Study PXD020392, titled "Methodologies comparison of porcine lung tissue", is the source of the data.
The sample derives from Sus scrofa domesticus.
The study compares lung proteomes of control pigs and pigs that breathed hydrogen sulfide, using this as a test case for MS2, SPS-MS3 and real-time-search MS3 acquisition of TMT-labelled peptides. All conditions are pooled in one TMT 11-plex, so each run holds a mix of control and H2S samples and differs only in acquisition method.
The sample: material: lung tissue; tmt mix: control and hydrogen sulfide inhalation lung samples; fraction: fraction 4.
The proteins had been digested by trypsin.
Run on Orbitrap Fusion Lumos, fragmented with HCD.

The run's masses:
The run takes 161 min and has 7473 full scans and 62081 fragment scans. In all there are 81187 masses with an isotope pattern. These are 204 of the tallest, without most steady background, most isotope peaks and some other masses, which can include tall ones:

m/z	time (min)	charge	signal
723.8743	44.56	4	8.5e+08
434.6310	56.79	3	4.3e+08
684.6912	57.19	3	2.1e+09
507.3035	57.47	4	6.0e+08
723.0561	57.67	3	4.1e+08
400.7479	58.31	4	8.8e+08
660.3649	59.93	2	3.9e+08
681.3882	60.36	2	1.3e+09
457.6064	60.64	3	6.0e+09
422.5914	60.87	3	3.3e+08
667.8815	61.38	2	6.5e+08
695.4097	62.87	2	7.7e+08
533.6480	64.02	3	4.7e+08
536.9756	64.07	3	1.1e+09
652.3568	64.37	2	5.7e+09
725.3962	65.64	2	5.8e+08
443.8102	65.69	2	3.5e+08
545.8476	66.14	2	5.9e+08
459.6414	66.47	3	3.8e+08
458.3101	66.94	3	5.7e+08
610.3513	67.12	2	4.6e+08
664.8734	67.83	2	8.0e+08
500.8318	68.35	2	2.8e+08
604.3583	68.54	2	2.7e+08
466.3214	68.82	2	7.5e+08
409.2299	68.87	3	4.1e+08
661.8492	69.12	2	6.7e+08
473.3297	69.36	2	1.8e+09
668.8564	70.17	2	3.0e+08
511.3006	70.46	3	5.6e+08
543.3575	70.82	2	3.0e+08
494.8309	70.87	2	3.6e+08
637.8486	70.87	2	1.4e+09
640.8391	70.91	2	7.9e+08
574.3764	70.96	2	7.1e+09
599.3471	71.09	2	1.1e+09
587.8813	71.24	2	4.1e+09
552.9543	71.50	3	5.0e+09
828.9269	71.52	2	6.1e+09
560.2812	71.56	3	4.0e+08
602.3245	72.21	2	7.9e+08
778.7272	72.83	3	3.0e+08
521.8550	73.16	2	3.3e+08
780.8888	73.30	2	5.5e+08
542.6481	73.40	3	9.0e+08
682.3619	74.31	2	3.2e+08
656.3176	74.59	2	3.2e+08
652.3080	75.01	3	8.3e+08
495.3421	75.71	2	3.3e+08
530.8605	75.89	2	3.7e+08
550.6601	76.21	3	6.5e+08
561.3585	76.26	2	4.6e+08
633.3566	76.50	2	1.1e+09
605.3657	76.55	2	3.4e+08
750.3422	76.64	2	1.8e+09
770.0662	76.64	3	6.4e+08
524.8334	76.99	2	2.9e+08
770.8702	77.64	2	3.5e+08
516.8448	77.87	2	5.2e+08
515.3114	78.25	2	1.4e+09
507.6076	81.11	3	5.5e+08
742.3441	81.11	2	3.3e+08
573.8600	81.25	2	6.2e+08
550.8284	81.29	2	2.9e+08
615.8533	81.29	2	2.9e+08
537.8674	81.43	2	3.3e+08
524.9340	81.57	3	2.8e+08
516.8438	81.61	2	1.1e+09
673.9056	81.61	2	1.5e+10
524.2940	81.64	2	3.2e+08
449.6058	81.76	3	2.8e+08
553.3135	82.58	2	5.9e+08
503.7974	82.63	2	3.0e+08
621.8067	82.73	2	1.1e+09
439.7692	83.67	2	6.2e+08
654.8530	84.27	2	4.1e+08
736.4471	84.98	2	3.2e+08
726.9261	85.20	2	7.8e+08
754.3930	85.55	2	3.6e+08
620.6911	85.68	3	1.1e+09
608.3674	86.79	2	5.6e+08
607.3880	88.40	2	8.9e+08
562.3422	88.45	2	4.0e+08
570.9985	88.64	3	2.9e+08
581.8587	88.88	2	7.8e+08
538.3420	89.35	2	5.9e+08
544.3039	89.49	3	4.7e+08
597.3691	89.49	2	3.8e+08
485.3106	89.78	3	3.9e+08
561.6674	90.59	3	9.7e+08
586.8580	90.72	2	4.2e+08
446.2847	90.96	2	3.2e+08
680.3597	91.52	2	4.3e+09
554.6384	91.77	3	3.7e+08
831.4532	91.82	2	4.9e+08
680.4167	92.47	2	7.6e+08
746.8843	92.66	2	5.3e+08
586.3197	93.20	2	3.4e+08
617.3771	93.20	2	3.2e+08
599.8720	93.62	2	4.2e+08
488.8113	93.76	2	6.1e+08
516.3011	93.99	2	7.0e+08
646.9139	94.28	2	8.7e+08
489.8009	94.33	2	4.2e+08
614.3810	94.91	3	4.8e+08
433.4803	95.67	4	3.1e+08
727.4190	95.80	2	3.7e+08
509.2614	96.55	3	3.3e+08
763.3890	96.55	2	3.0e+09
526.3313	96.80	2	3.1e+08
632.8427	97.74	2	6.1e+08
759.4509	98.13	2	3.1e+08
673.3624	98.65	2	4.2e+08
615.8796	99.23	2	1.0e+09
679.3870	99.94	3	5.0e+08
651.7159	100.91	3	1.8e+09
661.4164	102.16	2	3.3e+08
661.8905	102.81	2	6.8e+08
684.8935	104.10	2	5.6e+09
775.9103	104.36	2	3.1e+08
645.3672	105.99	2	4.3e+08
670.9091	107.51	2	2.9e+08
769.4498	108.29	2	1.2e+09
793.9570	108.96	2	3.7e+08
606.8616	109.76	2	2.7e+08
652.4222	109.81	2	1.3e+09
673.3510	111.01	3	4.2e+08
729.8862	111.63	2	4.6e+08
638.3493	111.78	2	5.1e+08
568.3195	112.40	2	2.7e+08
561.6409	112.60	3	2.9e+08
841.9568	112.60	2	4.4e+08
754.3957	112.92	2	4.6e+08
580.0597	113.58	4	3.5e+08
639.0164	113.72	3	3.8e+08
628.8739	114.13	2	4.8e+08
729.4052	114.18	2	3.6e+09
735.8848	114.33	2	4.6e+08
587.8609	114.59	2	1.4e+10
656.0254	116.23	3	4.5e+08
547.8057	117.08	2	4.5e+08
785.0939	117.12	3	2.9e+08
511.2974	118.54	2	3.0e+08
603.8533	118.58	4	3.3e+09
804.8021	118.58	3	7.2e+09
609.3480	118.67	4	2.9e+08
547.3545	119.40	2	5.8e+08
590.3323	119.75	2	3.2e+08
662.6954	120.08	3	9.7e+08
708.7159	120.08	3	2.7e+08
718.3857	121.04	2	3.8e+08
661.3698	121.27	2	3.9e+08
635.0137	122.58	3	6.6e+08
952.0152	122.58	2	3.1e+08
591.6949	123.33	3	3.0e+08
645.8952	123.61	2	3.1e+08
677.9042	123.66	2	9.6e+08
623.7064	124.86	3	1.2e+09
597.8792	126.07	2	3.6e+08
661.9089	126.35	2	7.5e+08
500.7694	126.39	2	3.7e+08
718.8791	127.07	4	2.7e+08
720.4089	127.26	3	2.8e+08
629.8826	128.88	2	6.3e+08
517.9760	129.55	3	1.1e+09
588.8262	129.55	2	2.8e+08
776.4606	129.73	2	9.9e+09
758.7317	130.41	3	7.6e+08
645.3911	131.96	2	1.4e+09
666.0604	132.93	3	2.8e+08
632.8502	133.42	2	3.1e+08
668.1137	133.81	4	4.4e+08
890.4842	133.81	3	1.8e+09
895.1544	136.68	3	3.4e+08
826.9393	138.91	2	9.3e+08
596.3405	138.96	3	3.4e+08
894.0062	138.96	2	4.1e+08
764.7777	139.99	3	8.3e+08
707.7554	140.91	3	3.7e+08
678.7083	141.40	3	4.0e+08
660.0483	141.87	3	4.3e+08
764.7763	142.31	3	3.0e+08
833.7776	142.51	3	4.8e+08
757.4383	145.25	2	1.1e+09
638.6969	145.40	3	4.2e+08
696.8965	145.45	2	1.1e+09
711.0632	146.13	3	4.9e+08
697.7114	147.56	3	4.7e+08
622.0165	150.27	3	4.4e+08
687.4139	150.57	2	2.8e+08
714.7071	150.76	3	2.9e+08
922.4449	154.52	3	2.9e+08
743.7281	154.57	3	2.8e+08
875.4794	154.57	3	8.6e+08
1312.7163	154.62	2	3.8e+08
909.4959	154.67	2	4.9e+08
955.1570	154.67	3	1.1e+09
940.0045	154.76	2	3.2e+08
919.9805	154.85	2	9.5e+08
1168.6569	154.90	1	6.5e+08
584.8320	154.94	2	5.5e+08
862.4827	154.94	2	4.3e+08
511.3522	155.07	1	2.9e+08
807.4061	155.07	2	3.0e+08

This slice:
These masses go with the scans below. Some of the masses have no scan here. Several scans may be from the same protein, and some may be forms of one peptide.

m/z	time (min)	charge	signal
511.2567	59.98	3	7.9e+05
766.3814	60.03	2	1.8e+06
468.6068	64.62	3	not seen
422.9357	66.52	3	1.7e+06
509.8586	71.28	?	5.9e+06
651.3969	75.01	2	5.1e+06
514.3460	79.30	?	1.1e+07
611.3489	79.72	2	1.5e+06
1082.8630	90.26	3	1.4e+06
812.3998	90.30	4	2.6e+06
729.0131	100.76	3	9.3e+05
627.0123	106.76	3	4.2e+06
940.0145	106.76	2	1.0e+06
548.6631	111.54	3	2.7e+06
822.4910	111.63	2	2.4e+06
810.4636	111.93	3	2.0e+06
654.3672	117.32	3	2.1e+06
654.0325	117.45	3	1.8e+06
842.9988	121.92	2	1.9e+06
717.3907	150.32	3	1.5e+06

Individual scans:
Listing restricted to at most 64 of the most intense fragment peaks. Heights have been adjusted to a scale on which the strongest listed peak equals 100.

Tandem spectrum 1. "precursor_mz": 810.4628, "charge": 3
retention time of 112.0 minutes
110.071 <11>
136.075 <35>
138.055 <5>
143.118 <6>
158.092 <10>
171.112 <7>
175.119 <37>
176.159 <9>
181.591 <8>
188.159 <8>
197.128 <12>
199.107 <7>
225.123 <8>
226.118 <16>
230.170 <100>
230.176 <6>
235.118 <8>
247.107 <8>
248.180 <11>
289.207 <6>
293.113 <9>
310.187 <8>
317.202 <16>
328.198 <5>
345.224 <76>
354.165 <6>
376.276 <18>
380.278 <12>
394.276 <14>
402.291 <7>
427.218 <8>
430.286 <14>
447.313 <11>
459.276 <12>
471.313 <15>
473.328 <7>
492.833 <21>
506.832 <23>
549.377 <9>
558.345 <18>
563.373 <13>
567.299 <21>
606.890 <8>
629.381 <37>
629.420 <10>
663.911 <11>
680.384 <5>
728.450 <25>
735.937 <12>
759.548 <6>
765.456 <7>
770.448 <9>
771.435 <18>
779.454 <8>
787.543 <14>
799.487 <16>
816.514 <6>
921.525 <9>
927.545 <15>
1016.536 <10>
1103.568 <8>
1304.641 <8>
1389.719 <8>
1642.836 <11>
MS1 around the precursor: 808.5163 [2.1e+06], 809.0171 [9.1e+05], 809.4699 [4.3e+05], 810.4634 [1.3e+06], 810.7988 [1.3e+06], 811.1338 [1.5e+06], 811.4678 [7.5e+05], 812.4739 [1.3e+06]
Peaks accounted for:
mz,ion
158.092,y1-NH3
175.119,y1
226.118,PGA internal
230.170,intact tag
289.207,a1
317.202,b1
328.198,y3-NH3
345.224,y3
394.276,b3^2
402.291,a2
427.218,PTID internal
430.286,b2
471.313,b5^2
506.832,b6^2
563.373,b7^2
606.890,b8^2
663.911,b9^2
735.937,b11^2
759.548,a3
770.448,b12-H2O^2
771.435,y7
779.454,b12^2
787.543,b3
1016.536,y10
1103.568,y11
1304.641,y13
1642.836,y17
Sequence: (tmt)-SLK(tmt)PGALSNSGSTPTIDGLR - firm
From: STAM-binding protein (STAMBP, A0A5G2R7W0)

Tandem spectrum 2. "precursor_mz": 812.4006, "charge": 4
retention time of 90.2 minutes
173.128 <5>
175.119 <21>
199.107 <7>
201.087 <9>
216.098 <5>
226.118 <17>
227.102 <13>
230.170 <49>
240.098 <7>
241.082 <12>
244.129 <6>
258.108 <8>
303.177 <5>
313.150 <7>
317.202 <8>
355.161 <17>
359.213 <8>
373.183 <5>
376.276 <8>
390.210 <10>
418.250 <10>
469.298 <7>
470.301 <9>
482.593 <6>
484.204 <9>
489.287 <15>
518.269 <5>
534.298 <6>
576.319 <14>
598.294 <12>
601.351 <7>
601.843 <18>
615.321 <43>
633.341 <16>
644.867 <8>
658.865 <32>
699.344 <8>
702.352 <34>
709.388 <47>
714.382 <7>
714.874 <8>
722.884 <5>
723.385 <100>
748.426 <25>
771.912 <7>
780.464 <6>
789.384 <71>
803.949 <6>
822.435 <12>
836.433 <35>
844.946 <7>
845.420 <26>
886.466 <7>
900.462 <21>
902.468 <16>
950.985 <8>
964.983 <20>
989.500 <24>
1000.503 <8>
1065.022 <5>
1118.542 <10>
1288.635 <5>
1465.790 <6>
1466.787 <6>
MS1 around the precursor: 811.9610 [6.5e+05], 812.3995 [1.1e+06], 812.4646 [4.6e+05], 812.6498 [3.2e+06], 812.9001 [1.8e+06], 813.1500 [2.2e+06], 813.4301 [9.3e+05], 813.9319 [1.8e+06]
Peaks accounted for:
mz,ion
175.119,y1
199.107,EP-CO internal
201.087,EA internal
216.098,QS internal
226.118,PQ internal
227.102,EP internal
230.170,intact tag
240.098,EQ-H2O internal
258.108,EQ internal
303.177,y2
313.150,SPQ internal
317.202,b1
355.161,PEQ internal
373.183,y3-NH3
390.210,y3
418.250,b2
484.204,EPEQ internal
489.287,b3
518.269,y4
576.319,b4
598.294,y5-NH3
601.351,K(tmt)NE internal
601.843,b8^2
615.321,y5
633.341,b5
658.865,b9^2
702.352,y6
714.382,b10-H2O^2
714.874,b10-NH3^2
723.385,b10^2
771.912,b11^2
789.384,y7
836.433,b12^2
845.420,b7
900.462,b13^2
902.468,y8
964.983,b14^2
989.500,y9
1000.503,b15^2
1065.022,b16^2
1118.542,y10
Sequence: (tmt)-STASGPDK(tmt)NEPEQEAEESLSSPQSQR - firm
From: Gem-associated protein 5 (GEMIN5, A0A8D1SA73)

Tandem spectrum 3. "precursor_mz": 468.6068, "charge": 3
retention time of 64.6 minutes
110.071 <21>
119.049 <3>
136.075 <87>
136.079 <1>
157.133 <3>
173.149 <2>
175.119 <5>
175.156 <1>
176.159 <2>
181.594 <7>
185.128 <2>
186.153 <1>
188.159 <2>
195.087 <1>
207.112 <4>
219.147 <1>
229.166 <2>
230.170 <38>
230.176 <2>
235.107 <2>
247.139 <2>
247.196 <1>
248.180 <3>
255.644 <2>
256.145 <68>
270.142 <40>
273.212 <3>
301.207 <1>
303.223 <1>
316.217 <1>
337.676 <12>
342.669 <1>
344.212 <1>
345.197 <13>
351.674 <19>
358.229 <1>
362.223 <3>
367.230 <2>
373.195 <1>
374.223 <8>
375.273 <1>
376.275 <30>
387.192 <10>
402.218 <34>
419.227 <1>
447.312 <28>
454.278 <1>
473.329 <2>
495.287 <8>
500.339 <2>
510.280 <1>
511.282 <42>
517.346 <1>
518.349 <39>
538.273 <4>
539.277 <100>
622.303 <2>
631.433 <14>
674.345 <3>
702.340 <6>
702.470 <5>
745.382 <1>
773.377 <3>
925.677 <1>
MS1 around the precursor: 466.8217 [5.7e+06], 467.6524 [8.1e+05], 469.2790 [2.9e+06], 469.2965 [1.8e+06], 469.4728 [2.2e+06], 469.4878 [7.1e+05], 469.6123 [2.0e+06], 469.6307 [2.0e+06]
Peaks accounted for:
mz,ion
110.071,imm. H
136.075,imm. Y
157.133,AL-CO internal
185.128,AL internal
195.087,GH internal
207.112,YA-CO internal
230.170,intact tag
235.107,YA internal
270.142,b3^2
316.217,y4^2
342.669,b4-H2O^2
345.197,b1
351.674,b4^2
374.223,a2
376.275,y1
387.192,b5^2
402.218,b2
419.227,YALA internal
447.312,y2
500.339,y3-H2O
511.282,a3
518.349,y3
539.277,b3
631.433,y4
674.345,a4
702.340,b4
702.470,y5
745.382,a5
773.377,b5
Sequence: (tmt)-DGHYALAAK(tmt) - firm
From: Gem-associated protein 5 (GEMIN5, A0A8D1SA73)

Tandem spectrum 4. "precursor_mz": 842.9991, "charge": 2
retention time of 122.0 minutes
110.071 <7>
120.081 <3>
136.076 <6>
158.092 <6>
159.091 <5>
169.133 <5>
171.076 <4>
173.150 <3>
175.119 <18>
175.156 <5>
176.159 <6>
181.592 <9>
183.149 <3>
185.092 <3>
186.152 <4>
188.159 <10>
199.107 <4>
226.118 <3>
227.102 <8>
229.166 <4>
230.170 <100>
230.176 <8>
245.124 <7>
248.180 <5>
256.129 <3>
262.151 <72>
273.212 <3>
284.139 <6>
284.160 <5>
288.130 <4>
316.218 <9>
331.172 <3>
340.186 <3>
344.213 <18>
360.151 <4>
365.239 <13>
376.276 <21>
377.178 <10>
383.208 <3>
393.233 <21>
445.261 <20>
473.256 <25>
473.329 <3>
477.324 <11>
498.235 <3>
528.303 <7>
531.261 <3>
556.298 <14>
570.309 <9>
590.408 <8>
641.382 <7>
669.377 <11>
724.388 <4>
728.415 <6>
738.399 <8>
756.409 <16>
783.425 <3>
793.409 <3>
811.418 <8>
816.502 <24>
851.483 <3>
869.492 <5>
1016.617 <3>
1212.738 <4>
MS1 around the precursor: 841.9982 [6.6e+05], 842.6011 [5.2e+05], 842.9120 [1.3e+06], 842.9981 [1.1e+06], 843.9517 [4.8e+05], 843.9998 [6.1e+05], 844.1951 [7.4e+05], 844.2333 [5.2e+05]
Peaks accounted for:
mz,ion
230.170,intact tag
284.160,PVS internal
316.218,a1
340.186,LPE internal
344.213,b1
376.276,y1
445.261,a2
473.256,b2
477.324,y2
570.309,b3
590.408,y3
641.382,a4
669.377,b4
728.415,a5
738.399,b5-H2O
756.409,b5
816.502,y5
851.483,b6-H2O
869.492,b6
1016.617,y7
1212.738,y9
Sequence: (tmt)-NEPVSLPELTK(tmt) - firm
From: Gem-associated protein 5 (GEMIN5, A0A8D1SA73)

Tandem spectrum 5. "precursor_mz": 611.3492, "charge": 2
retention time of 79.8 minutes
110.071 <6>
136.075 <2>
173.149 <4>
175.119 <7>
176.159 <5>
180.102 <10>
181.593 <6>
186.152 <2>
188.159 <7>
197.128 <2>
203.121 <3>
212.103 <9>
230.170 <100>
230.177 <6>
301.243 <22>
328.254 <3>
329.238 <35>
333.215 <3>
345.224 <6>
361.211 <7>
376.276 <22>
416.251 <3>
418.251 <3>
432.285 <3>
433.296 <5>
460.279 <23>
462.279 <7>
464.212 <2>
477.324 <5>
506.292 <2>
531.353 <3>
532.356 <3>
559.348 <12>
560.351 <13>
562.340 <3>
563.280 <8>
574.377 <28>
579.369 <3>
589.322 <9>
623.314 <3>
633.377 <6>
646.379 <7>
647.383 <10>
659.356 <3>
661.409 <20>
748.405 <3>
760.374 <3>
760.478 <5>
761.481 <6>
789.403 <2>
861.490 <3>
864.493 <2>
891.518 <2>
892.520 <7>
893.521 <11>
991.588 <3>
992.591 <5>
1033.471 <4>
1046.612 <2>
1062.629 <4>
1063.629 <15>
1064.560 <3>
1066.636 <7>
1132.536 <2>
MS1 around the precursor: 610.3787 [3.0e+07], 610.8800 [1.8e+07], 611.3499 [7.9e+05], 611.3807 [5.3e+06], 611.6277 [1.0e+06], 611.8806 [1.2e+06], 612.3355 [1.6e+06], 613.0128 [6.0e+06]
Peaks accounted for:
mz,ion
230.170,intact tag
333.215,a1
361.211,b1
376.276,y1
433.296,y2
562.340,y3
589.322,b3
633.377,y4
748.405,y5
789.403,b5
861.490,y6
Sequence: (tmt)-MIDAEGK(tmt) - tentative; alternatively (tmt)-MLDAEGK(tmt) - speculative
Leucine and isoleucine cannot be told apart here.
From: Gem-associated protein 5 (GEMIN5, A0A8D1SA73)
Probably mixed in: (tmt)-VMVSPTK(tmt) [z=2] - b2 460.279, y2 477.324, b3 559.348, y3 574.377, b4 646.379, y4 661.409, y5 760.478, y6 891.518

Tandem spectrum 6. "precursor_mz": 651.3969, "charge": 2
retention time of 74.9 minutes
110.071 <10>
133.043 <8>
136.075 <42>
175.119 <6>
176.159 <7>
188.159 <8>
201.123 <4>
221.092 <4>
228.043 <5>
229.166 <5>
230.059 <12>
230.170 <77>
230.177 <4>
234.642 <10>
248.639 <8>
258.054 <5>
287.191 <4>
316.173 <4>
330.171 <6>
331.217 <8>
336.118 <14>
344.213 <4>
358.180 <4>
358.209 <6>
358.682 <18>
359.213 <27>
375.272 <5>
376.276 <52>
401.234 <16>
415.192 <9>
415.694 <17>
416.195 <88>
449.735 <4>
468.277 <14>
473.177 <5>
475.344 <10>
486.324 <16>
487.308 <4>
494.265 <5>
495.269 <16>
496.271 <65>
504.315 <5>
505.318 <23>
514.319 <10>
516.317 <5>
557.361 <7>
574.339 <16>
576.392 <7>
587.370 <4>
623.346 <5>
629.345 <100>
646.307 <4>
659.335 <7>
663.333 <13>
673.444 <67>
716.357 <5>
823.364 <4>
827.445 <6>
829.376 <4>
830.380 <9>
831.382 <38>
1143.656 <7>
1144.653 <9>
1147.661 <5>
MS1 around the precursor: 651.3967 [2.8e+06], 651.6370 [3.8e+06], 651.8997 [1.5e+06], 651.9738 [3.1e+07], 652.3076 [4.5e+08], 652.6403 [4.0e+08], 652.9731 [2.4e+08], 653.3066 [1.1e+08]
Peaks accounted for:
mz,ion
230.170,intact tag
287.191,b1
344.213,b2
376.276,y1
401.234,b3
475.344,y2
486.324,a4
514.319,b4
576.392,y3
629.345,b5
673.444,y4
827.445,b7
Sequence: (tmt)-GGGIDPTVK(tmt) - firm
From: Gem-associated protein 5 (GEMIN5, A0A8D1SA73)

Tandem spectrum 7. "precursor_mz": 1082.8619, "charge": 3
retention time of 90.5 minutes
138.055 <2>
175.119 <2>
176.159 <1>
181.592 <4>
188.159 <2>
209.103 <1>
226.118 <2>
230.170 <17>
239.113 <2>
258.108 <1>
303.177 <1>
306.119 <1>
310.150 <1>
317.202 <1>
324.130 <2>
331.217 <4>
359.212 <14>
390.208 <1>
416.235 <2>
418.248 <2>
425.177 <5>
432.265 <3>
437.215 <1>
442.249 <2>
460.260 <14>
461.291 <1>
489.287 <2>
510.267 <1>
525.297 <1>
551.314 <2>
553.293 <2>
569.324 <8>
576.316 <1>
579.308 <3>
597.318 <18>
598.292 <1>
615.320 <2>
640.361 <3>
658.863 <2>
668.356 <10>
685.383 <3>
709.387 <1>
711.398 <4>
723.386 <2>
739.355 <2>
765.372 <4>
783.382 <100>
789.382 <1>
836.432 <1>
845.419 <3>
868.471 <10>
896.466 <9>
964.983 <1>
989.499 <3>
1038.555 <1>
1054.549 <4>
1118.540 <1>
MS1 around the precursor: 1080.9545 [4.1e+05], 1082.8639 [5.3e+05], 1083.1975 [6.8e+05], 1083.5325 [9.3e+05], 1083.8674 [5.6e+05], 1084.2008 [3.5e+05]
The same neutral mass as scan 2, in a different charge state and at about the same time. Shared peaks include that scan's b14^2, y1, y2, y3, y5, y7, y9 and y10.
Peaks accounted for:
mz,ion
175.119,y1
230.170,intact tag
303.177,y2
317.202,b1
390.208,y3
418.248,b2
461.291,a3
489.287,b3
576.316,b4
598.292,y5-NH3
615.320,y5
658.863,b9^2
723.386,b10^2
789.382,y7
836.432,b12^2
845.419,b7
964.983,b14^2
989.499,y9
1118.540,y10
Sequence: (tmt)-STASGPDK(tmt)NEPEQEAEESLSSPQSQR - firm
From: Gem-associated protein 5 (GEMIN5, A0A8D1SA73)

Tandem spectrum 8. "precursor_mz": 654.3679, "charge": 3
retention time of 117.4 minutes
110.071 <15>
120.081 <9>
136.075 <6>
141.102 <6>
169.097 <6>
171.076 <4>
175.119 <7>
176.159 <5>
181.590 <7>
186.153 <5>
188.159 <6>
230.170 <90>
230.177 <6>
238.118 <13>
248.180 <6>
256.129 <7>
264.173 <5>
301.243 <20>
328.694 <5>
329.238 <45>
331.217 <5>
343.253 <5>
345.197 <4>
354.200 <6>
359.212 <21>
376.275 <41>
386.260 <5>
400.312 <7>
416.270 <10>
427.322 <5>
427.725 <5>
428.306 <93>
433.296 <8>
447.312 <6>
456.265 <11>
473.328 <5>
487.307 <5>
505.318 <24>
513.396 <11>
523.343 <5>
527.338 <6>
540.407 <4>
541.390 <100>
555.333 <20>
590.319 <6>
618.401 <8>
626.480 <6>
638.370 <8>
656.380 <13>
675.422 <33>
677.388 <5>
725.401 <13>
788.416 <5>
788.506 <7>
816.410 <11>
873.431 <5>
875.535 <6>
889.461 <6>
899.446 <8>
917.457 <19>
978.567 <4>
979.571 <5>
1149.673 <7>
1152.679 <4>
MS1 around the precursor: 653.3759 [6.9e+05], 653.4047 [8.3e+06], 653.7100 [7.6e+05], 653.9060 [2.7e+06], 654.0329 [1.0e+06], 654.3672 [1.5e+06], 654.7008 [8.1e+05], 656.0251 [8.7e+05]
Peaks accounted for:
mz,ion
230.170,intact tag
238.118,PAS-H2O internal
256.129,PAS internal
331.217,a1
359.212,b1
376.275,y1
456.265,b2
487.307,y2-H2O
505.318,y2
527.338,a3
555.333,b3
618.401,y3
638.370,b4-H2O
656.380,b4
675.422,y4
788.416,a5
788.506,y5
816.410,b5
875.535,y6
889.461,a6
899.446,b6-H2O
917.457,b6
Sequence: (tmt)-EPVTC(cam)TPASLGLEK(tmt) via the M+1 peak - firm
From: Gem-associated protein 5 (GEMIN5, A0A8D1SA73)

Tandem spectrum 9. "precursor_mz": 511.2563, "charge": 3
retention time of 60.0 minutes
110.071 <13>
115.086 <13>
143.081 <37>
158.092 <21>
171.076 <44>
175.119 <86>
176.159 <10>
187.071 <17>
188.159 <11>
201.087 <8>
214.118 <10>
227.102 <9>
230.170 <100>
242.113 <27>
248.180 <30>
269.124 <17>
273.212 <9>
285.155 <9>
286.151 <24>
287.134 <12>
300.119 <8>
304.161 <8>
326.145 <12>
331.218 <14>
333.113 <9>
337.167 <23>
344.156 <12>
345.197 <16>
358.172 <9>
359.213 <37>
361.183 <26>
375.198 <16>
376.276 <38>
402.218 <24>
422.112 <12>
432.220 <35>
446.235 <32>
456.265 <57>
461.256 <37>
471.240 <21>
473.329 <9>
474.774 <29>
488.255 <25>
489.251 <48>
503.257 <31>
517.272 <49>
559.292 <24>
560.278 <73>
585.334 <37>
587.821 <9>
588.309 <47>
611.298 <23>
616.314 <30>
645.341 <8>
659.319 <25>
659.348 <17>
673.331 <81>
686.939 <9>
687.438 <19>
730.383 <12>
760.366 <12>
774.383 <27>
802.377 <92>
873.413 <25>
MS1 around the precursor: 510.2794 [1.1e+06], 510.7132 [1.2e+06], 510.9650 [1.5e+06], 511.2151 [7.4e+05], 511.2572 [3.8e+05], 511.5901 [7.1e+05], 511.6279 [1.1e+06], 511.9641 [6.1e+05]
Peaks accounted for:
mz,ion
158.092,y1-NH3
175.119,y1
214.118,AAA internal
230.170,intact tag
285.155,AAAA internal
286.151,y2-H2O
287.134,y2-NH3
304.161,y2
331.218,a1
358.172,y3-NH3
359.213,b1
375.198,y3
446.235,y4
488.255,b2
517.272,y5
559.292,b3
588.309,y6
616.314,b4
645.341,a5
659.348,y7
673.331,b5
730.383,y8
774.383,a6
802.377,b6
873.413,b7
Sequence: (tmt)-EEAGGEAAAAAAER - firm
From: AT-rich interaction domain 1A (ARID1A, A0A287BLL9)

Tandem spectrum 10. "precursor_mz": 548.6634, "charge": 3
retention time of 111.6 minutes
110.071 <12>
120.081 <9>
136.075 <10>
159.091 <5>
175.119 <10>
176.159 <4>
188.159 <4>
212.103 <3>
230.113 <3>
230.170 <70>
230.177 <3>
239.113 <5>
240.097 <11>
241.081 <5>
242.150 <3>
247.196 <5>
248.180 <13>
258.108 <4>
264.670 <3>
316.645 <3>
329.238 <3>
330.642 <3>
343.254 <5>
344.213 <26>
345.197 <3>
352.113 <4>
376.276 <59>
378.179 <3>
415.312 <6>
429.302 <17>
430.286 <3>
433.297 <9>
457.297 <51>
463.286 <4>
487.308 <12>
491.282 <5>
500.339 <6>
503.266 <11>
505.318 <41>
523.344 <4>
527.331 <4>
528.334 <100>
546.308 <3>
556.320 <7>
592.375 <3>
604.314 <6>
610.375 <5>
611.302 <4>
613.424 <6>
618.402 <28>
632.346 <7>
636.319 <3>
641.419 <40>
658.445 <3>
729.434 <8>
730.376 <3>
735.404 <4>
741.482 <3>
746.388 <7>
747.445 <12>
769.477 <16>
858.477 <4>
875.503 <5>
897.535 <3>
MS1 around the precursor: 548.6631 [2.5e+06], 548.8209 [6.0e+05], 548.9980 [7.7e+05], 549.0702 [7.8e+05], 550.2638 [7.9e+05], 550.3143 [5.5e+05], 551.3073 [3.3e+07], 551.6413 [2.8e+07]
Peaks accounted for:
mz,ion
230.113,QE-CO internal
230.170,intact tag
240.097,QE-H2O internal
242.150,IQ internal
258.108,QE internal
344.213,b1
376.276,y1
429.302,a2
457.297,b2
487.308,y2-H2O
500.339,a3
505.318,y2
528.334,b3
613.424,a4
618.402,y3
641.419,b4
729.434,y4-H2O
741.482,a5
747.445,y4
769.477,b5
858.477,y5-NH3
875.503,y5
897.535,b6
Sequence: (tmt)-NIAIQQELEK(tmt) - firm
From: STAM-binding protein (STAMBP, A0A5G2R7W0)

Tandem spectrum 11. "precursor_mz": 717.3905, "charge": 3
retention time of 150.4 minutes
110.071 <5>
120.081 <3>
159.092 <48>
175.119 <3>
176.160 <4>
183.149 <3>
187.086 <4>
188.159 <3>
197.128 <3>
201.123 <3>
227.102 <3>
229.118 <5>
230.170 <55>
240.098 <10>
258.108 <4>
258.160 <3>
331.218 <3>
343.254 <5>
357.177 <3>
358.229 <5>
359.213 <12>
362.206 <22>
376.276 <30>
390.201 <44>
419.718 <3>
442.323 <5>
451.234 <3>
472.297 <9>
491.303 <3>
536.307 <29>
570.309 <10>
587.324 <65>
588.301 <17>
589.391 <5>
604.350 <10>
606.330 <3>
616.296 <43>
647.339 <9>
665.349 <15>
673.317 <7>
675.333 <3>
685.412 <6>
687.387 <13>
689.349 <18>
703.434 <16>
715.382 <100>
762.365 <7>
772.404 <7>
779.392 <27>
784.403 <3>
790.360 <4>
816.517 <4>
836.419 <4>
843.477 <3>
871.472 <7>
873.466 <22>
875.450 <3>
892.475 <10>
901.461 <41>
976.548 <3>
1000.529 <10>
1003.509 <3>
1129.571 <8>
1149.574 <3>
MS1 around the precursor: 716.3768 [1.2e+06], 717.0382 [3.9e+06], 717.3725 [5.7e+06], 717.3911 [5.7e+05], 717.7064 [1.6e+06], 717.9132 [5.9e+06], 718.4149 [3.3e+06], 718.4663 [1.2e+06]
Peaks accounted for:
mz,ion
120.081,imm. F
230.170,intact tag
343.254,b1
376.276,y1
442.323,b2
491.303,y2
589.391,b3
606.330,y3
703.434,b4
816.517,b5
836.419,y5
976.548,b6
Sequence: (tmt)-IVFNLC(cam)PLQTEDDK(tmt) - good
From: Gem-associated protein 5 (GEMIN5, A0A8D1SA73)
Probably mixed in: (tmt)-ELDQWVEQLNEC(cam)K(tmt) [z=3] - b2 472.297, y2 536.307, b3 587.324, y3 665.349, b4 715.382, y4 779.392, y5 892.475, b5 901.461, b6 1000.529, b7 1129.571, y7 1149.574

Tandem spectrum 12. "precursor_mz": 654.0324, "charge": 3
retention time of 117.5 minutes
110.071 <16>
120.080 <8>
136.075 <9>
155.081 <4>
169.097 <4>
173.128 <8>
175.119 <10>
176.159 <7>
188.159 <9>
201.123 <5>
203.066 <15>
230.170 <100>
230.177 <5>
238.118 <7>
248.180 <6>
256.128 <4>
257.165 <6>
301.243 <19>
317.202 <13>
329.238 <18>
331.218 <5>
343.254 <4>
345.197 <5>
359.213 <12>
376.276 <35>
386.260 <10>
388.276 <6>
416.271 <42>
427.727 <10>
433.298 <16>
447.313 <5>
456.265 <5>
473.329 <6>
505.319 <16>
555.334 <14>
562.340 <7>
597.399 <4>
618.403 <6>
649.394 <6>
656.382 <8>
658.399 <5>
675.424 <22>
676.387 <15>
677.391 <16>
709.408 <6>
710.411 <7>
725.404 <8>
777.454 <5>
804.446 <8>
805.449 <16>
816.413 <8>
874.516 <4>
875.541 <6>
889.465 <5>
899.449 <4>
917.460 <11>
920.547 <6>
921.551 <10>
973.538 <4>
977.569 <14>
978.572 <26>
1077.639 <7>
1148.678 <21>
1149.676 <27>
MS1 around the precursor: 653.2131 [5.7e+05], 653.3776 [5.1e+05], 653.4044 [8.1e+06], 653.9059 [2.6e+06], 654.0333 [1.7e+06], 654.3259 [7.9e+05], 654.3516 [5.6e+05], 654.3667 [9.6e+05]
Peaks accounted for:
mz,ion
230.170,intact tag
238.118,PAS-H2O internal
256.128,PAS internal
331.218,a1
359.213,b1
376.276,y1
456.265,b2
505.319,y2
555.334,b3
618.403,y3
656.382,b4
658.399,y4-NH3
675.424,y4
816.413,b5
875.541,y6
889.465,a6
899.449,b6-H2O
917.460,b6
Sequence: (tmt)-EPVTC(cam)TPASLGLEK(tmt) - firm
From: Gem-associated protein 5 (GEMIN5, A0A8D1SA73)

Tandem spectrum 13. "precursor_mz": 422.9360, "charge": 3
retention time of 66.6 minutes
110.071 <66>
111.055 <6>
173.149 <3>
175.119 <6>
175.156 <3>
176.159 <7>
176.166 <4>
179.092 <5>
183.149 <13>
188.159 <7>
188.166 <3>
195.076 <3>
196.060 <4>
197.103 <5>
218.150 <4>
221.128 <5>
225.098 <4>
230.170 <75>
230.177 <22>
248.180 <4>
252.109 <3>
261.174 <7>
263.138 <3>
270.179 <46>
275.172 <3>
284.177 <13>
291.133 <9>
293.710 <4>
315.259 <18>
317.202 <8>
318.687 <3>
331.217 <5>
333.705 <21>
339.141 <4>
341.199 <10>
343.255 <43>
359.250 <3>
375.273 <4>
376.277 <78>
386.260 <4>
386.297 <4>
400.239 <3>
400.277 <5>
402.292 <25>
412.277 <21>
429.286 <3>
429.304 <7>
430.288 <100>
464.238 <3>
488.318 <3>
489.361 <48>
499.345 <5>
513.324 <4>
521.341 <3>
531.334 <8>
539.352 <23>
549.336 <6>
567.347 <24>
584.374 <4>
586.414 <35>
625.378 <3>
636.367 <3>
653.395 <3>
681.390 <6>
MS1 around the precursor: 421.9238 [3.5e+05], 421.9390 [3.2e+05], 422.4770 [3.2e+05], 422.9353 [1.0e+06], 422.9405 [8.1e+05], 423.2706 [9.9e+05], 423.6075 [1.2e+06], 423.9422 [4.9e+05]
Peaks accounted for:
mz,ion
110.071,imm. H
197.103,SH-CO internal
225.098,SH internal
230.170,intact tag
252.109,HN internal
275.172,b3-H2O^2
284.177,b3^2
293.710,y3^2
315.259,a1
339.141,SHN internal
341.199,b4^2
343.255,b1
359.250,y1-NH3
376.277,y1
402.292,a2
412.277,b2-H2O
430.288,b2
489.361,y2
539.352,a3
549.336,b3-H2O
567.347,b3
586.414,y3
653.395,a4
681.390,b4
Sequence: (tmt)-LSHNPLK(tmt) - firm
From: Chondroadherin (CHAD, A0A8D0ZWX7)

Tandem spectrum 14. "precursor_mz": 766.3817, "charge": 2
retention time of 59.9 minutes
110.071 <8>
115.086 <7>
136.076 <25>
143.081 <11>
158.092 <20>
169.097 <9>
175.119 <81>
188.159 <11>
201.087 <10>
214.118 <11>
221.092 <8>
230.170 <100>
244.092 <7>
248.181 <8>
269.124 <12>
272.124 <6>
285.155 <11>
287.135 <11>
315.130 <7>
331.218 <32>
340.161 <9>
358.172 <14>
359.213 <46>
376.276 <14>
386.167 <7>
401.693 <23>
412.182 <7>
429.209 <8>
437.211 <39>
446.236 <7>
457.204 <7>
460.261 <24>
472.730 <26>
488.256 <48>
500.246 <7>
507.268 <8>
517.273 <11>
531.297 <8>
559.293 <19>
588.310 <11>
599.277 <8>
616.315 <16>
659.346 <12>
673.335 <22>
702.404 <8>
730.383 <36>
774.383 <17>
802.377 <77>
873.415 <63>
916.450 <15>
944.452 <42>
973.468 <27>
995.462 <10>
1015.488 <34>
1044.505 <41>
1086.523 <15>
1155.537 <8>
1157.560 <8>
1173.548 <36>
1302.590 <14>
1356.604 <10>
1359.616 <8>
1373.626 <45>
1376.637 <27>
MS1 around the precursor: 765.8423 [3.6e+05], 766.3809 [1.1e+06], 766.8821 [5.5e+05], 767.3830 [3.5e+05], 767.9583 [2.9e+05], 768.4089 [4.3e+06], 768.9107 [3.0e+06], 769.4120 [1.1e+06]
The same neutral mass as scan 9, in a different charge state and at about the same time. Recurring here: that scan's b6, b7, y1, y4, y5, y6, y7 and y8.
Peaks accounted for:
mz,ion
115.086,AA-CO internal
143.081,AA internal
158.092,y1-NH3
175.119,y1
201.087,EA internal
214.118,AAA internal
230.170,intact tag
244.092,GGE internal
272.124,EAA internal
285.155,AAAA internal
287.135,y2-NH3
315.130,EAGG internal
331.218,a1
358.172,y3-NH3
359.213,b1
429.209,y4-NH3
446.236,y4
460.261,a2
488.256,b2
500.246,y5-NH3
517.273,y5
531.297,a3
559.293,b3
588.310,y6
616.315,b4
659.346,y7
673.335,b5
730.383,y8
774.383,a6
802.377,b6
873.415,b7
916.450,y10
944.452,b8
973.468,y11
1015.488,b9
1044.505,y12
1086.523,b10
1155.537,y13-H2O
1157.560,b11
1173.548,y13
Sequence: (tmt)-EEAGGEAAAAAAER - firm
From: AT-rich interaction domain 1A (ARID1A, A0A287BLL9)

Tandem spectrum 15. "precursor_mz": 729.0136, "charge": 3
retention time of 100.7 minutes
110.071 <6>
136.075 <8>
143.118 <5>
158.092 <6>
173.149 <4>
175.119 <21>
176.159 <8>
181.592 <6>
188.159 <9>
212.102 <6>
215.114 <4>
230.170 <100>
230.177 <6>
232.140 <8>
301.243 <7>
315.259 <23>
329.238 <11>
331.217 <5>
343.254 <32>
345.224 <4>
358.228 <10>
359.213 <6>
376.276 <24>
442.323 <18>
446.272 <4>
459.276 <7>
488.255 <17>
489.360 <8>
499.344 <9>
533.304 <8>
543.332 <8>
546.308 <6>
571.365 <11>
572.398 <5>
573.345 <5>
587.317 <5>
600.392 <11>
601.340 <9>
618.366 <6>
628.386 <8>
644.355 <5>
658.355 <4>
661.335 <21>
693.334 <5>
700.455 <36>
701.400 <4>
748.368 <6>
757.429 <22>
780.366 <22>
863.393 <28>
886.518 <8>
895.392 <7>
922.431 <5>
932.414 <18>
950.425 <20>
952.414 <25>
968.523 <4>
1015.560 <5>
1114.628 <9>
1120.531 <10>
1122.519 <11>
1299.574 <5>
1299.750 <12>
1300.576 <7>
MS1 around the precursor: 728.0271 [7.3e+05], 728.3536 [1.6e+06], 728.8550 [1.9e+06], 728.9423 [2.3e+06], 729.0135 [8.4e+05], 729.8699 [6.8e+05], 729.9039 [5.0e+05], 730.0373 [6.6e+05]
Peaks accounted for:
mz,ion
158.092,y1-NH3
175.119,y1
215.114,y2-NH3
230.170,intact tag
232.140,y2
345.224,y3
358.228,b1
446.272,y4
459.276,b2
533.304,y5
546.308,b3
661.335,b4
693.334,y6
748.368,b5
780.366,y7
863.393,b6
895.392,y8
922.431,a7
932.414,b7-H2O
950.425,b7
952.414,y9
1120.531,b9
1122.519,y11
Sequence: (tmt)-QTSDSDSLGLGDSC(cam)STLGR - firm
From: Actin filament-associated protein 1-like 1 (A0A8D1WW74)
Probably mixed in: (tmt)-IVEGEPNLK(tmt) [z=2] - y1 376.276, b2 442.323, y2 489.360, b3 571.365, b4 628.386, y4 700.455, b5 757.429, y6 886.518, b7 968.523, y7 1015.560, y8 1114.628

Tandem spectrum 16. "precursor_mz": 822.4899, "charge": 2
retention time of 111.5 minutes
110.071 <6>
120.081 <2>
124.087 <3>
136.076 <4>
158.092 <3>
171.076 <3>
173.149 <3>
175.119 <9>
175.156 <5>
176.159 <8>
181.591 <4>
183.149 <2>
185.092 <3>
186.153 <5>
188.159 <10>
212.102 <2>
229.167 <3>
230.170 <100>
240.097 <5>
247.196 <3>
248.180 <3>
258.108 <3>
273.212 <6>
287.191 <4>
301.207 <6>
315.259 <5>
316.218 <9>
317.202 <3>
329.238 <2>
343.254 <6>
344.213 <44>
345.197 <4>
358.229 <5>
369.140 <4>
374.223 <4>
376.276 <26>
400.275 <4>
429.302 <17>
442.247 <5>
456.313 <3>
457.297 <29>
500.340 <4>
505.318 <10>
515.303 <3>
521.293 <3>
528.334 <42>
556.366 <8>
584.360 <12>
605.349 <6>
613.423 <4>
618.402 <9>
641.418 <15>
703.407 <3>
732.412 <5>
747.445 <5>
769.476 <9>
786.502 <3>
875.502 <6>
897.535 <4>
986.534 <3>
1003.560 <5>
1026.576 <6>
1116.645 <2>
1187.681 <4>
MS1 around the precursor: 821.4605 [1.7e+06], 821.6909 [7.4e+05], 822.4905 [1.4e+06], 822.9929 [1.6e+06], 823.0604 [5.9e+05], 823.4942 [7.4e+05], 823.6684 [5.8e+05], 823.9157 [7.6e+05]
Same neutral mass as scan 10, in a different charge state and at about the same time. Recurring here: that scan's b4, b5, b6, y1, y2, y3, y4 and y5.
Peaks accounted for:
mz,ion
230.170,intact tag
240.097,QE-H2O internal
258.108,QE internal
316.218,a1
344.213,b1
376.276,y1
429.302,a2
457.297,b2
500.340,a3
505.318,y2
528.334,b3
613.423,a4
618.402,y3
641.418,b4
747.445,y4
769.476,b5
875.502,y5
897.535,b6
986.534,y6-NH3
1003.560,y6
1026.576,b7
1116.645,y7
1187.681,y8
Sequence: (tmt)-NIAIQQELEK(tmt) - firm
From: STAM-binding protein (STAMBP, A0A5G2R7W0)

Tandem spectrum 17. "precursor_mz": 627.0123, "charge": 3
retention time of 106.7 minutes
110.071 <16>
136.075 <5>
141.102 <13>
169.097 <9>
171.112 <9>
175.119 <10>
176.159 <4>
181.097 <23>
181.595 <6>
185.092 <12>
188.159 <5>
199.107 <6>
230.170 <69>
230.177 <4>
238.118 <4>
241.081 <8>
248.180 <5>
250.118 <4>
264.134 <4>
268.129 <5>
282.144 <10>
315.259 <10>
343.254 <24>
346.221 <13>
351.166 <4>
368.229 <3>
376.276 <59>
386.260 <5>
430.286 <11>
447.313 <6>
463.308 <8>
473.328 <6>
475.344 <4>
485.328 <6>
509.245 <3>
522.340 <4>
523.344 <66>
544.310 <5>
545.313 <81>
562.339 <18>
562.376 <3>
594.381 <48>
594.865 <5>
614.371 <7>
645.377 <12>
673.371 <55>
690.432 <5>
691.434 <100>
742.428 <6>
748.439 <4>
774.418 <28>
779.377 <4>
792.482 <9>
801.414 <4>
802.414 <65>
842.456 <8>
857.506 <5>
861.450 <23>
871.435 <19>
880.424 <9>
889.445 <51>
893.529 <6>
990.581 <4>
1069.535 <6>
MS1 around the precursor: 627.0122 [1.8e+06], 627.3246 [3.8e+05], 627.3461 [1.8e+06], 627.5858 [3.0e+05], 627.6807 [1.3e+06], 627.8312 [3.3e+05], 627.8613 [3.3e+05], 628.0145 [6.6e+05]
Peaks accounted for:
mz,ion
141.102,PA-CO internal
169.097,PA internal
171.112,PT-CO internal
181.097,PT-H2O internal
185.092,SP internal
199.107,PT internal
230.170,intact tag
315.259,a1
343.254,b1
346.221,y4^2
376.276,y1
430.286,b2
523.344,y2
545.313,b3
594.381,y3
645.377,a4
673.371,b4
691.434,y4
774.418,a5
792.482,y5
802.414,b5
861.450,a6
871.435,b6-H2O
889.445,b6
893.529,y6
990.581,y7
1069.535,b8-H2O
Sequence: (tmt)-LSDQESPTTPAFK(tmt) - firm
From: Gem-associated protein 5 (GEMIN5, A0A8D1SA73)

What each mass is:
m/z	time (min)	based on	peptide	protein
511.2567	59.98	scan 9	(tmt)-EEAGGEAAAAAAER	ARID1A
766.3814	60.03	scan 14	(tmt)-EEAGGEAAAAAAER	ARID1A
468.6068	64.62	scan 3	(tmt)-DGHYALAAK(tmt)	GEMIN5
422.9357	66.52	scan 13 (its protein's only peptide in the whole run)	(tmt)-LSHNPLK(tmt)	CHAD (rests on one peptide)
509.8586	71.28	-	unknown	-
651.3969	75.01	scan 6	(tmt)-GGGIDPTVK(tmt)	GEMIN5
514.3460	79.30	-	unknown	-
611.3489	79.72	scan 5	(tmt)-MIDAEGK(tmt) (I or L uncertain)	GEMIN5
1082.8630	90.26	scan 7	(tmt)-STASGPDK(tmt)NEPEQEAEESLSSPQSQR	GEMIN5
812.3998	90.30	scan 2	(tmt)-STASGPDK(tmt)NEPEQEAEESLSSPQSQR	GEMIN5
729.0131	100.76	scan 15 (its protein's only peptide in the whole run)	(tmt)-QTSDSDSLGLGDSC(cam)STLGR	Actin filament-associated protein 1-like 1 (A0A8D1WW74) (rests on one peptide)
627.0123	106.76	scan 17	(tmt)-LSDQESPTTPAFK(tmt)	GEMIN5
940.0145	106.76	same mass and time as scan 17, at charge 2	(tmt)-LSDQESPTTPAFK(tmt)	GEMIN5
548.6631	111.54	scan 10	(tmt)-NIAIQQELEK(tmt)	STAMBP
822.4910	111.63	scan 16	(tmt)-NIAIQQELEK(tmt)	STAMBP
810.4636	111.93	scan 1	(tmt)-SLK(tmt)PGALSNSGSTPTIDGLR	STAMBP
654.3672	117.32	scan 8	(tmt)-EPVTC(cam)TPASLGLEK(tmt) via the M+1 peak	GEMIN5
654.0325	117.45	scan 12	(tmt)-EPVTC(cam)TPASLGLEK(tmt)	GEMIN5
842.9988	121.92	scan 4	(tmt)-NEPVSLPELTK(tmt)	GEMIN5
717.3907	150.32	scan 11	(tmt)-IVFNLC(cam)PLQTEDDK(tmt)	GEMIN5

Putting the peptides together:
- Scans 1, 10 and 16: 2 peptides of STAM-binding protein (STAMBP, A0A5G2R7W0). These scans cover residues 205-214 and 306-325 of its 502 residues.
- Scans 2, 3, 4, 5, 6, 7, 8, 11, 12 and 17: 8 peptides of Gem-associated protein 5 (GEMIN5, A0A8D1SA73). These scans cover residues 274-282, 336-349, 802-815, 906-912, 1037-1045, 1264-1276, 1399-1424 and 1429-1439 of its 1511 residues.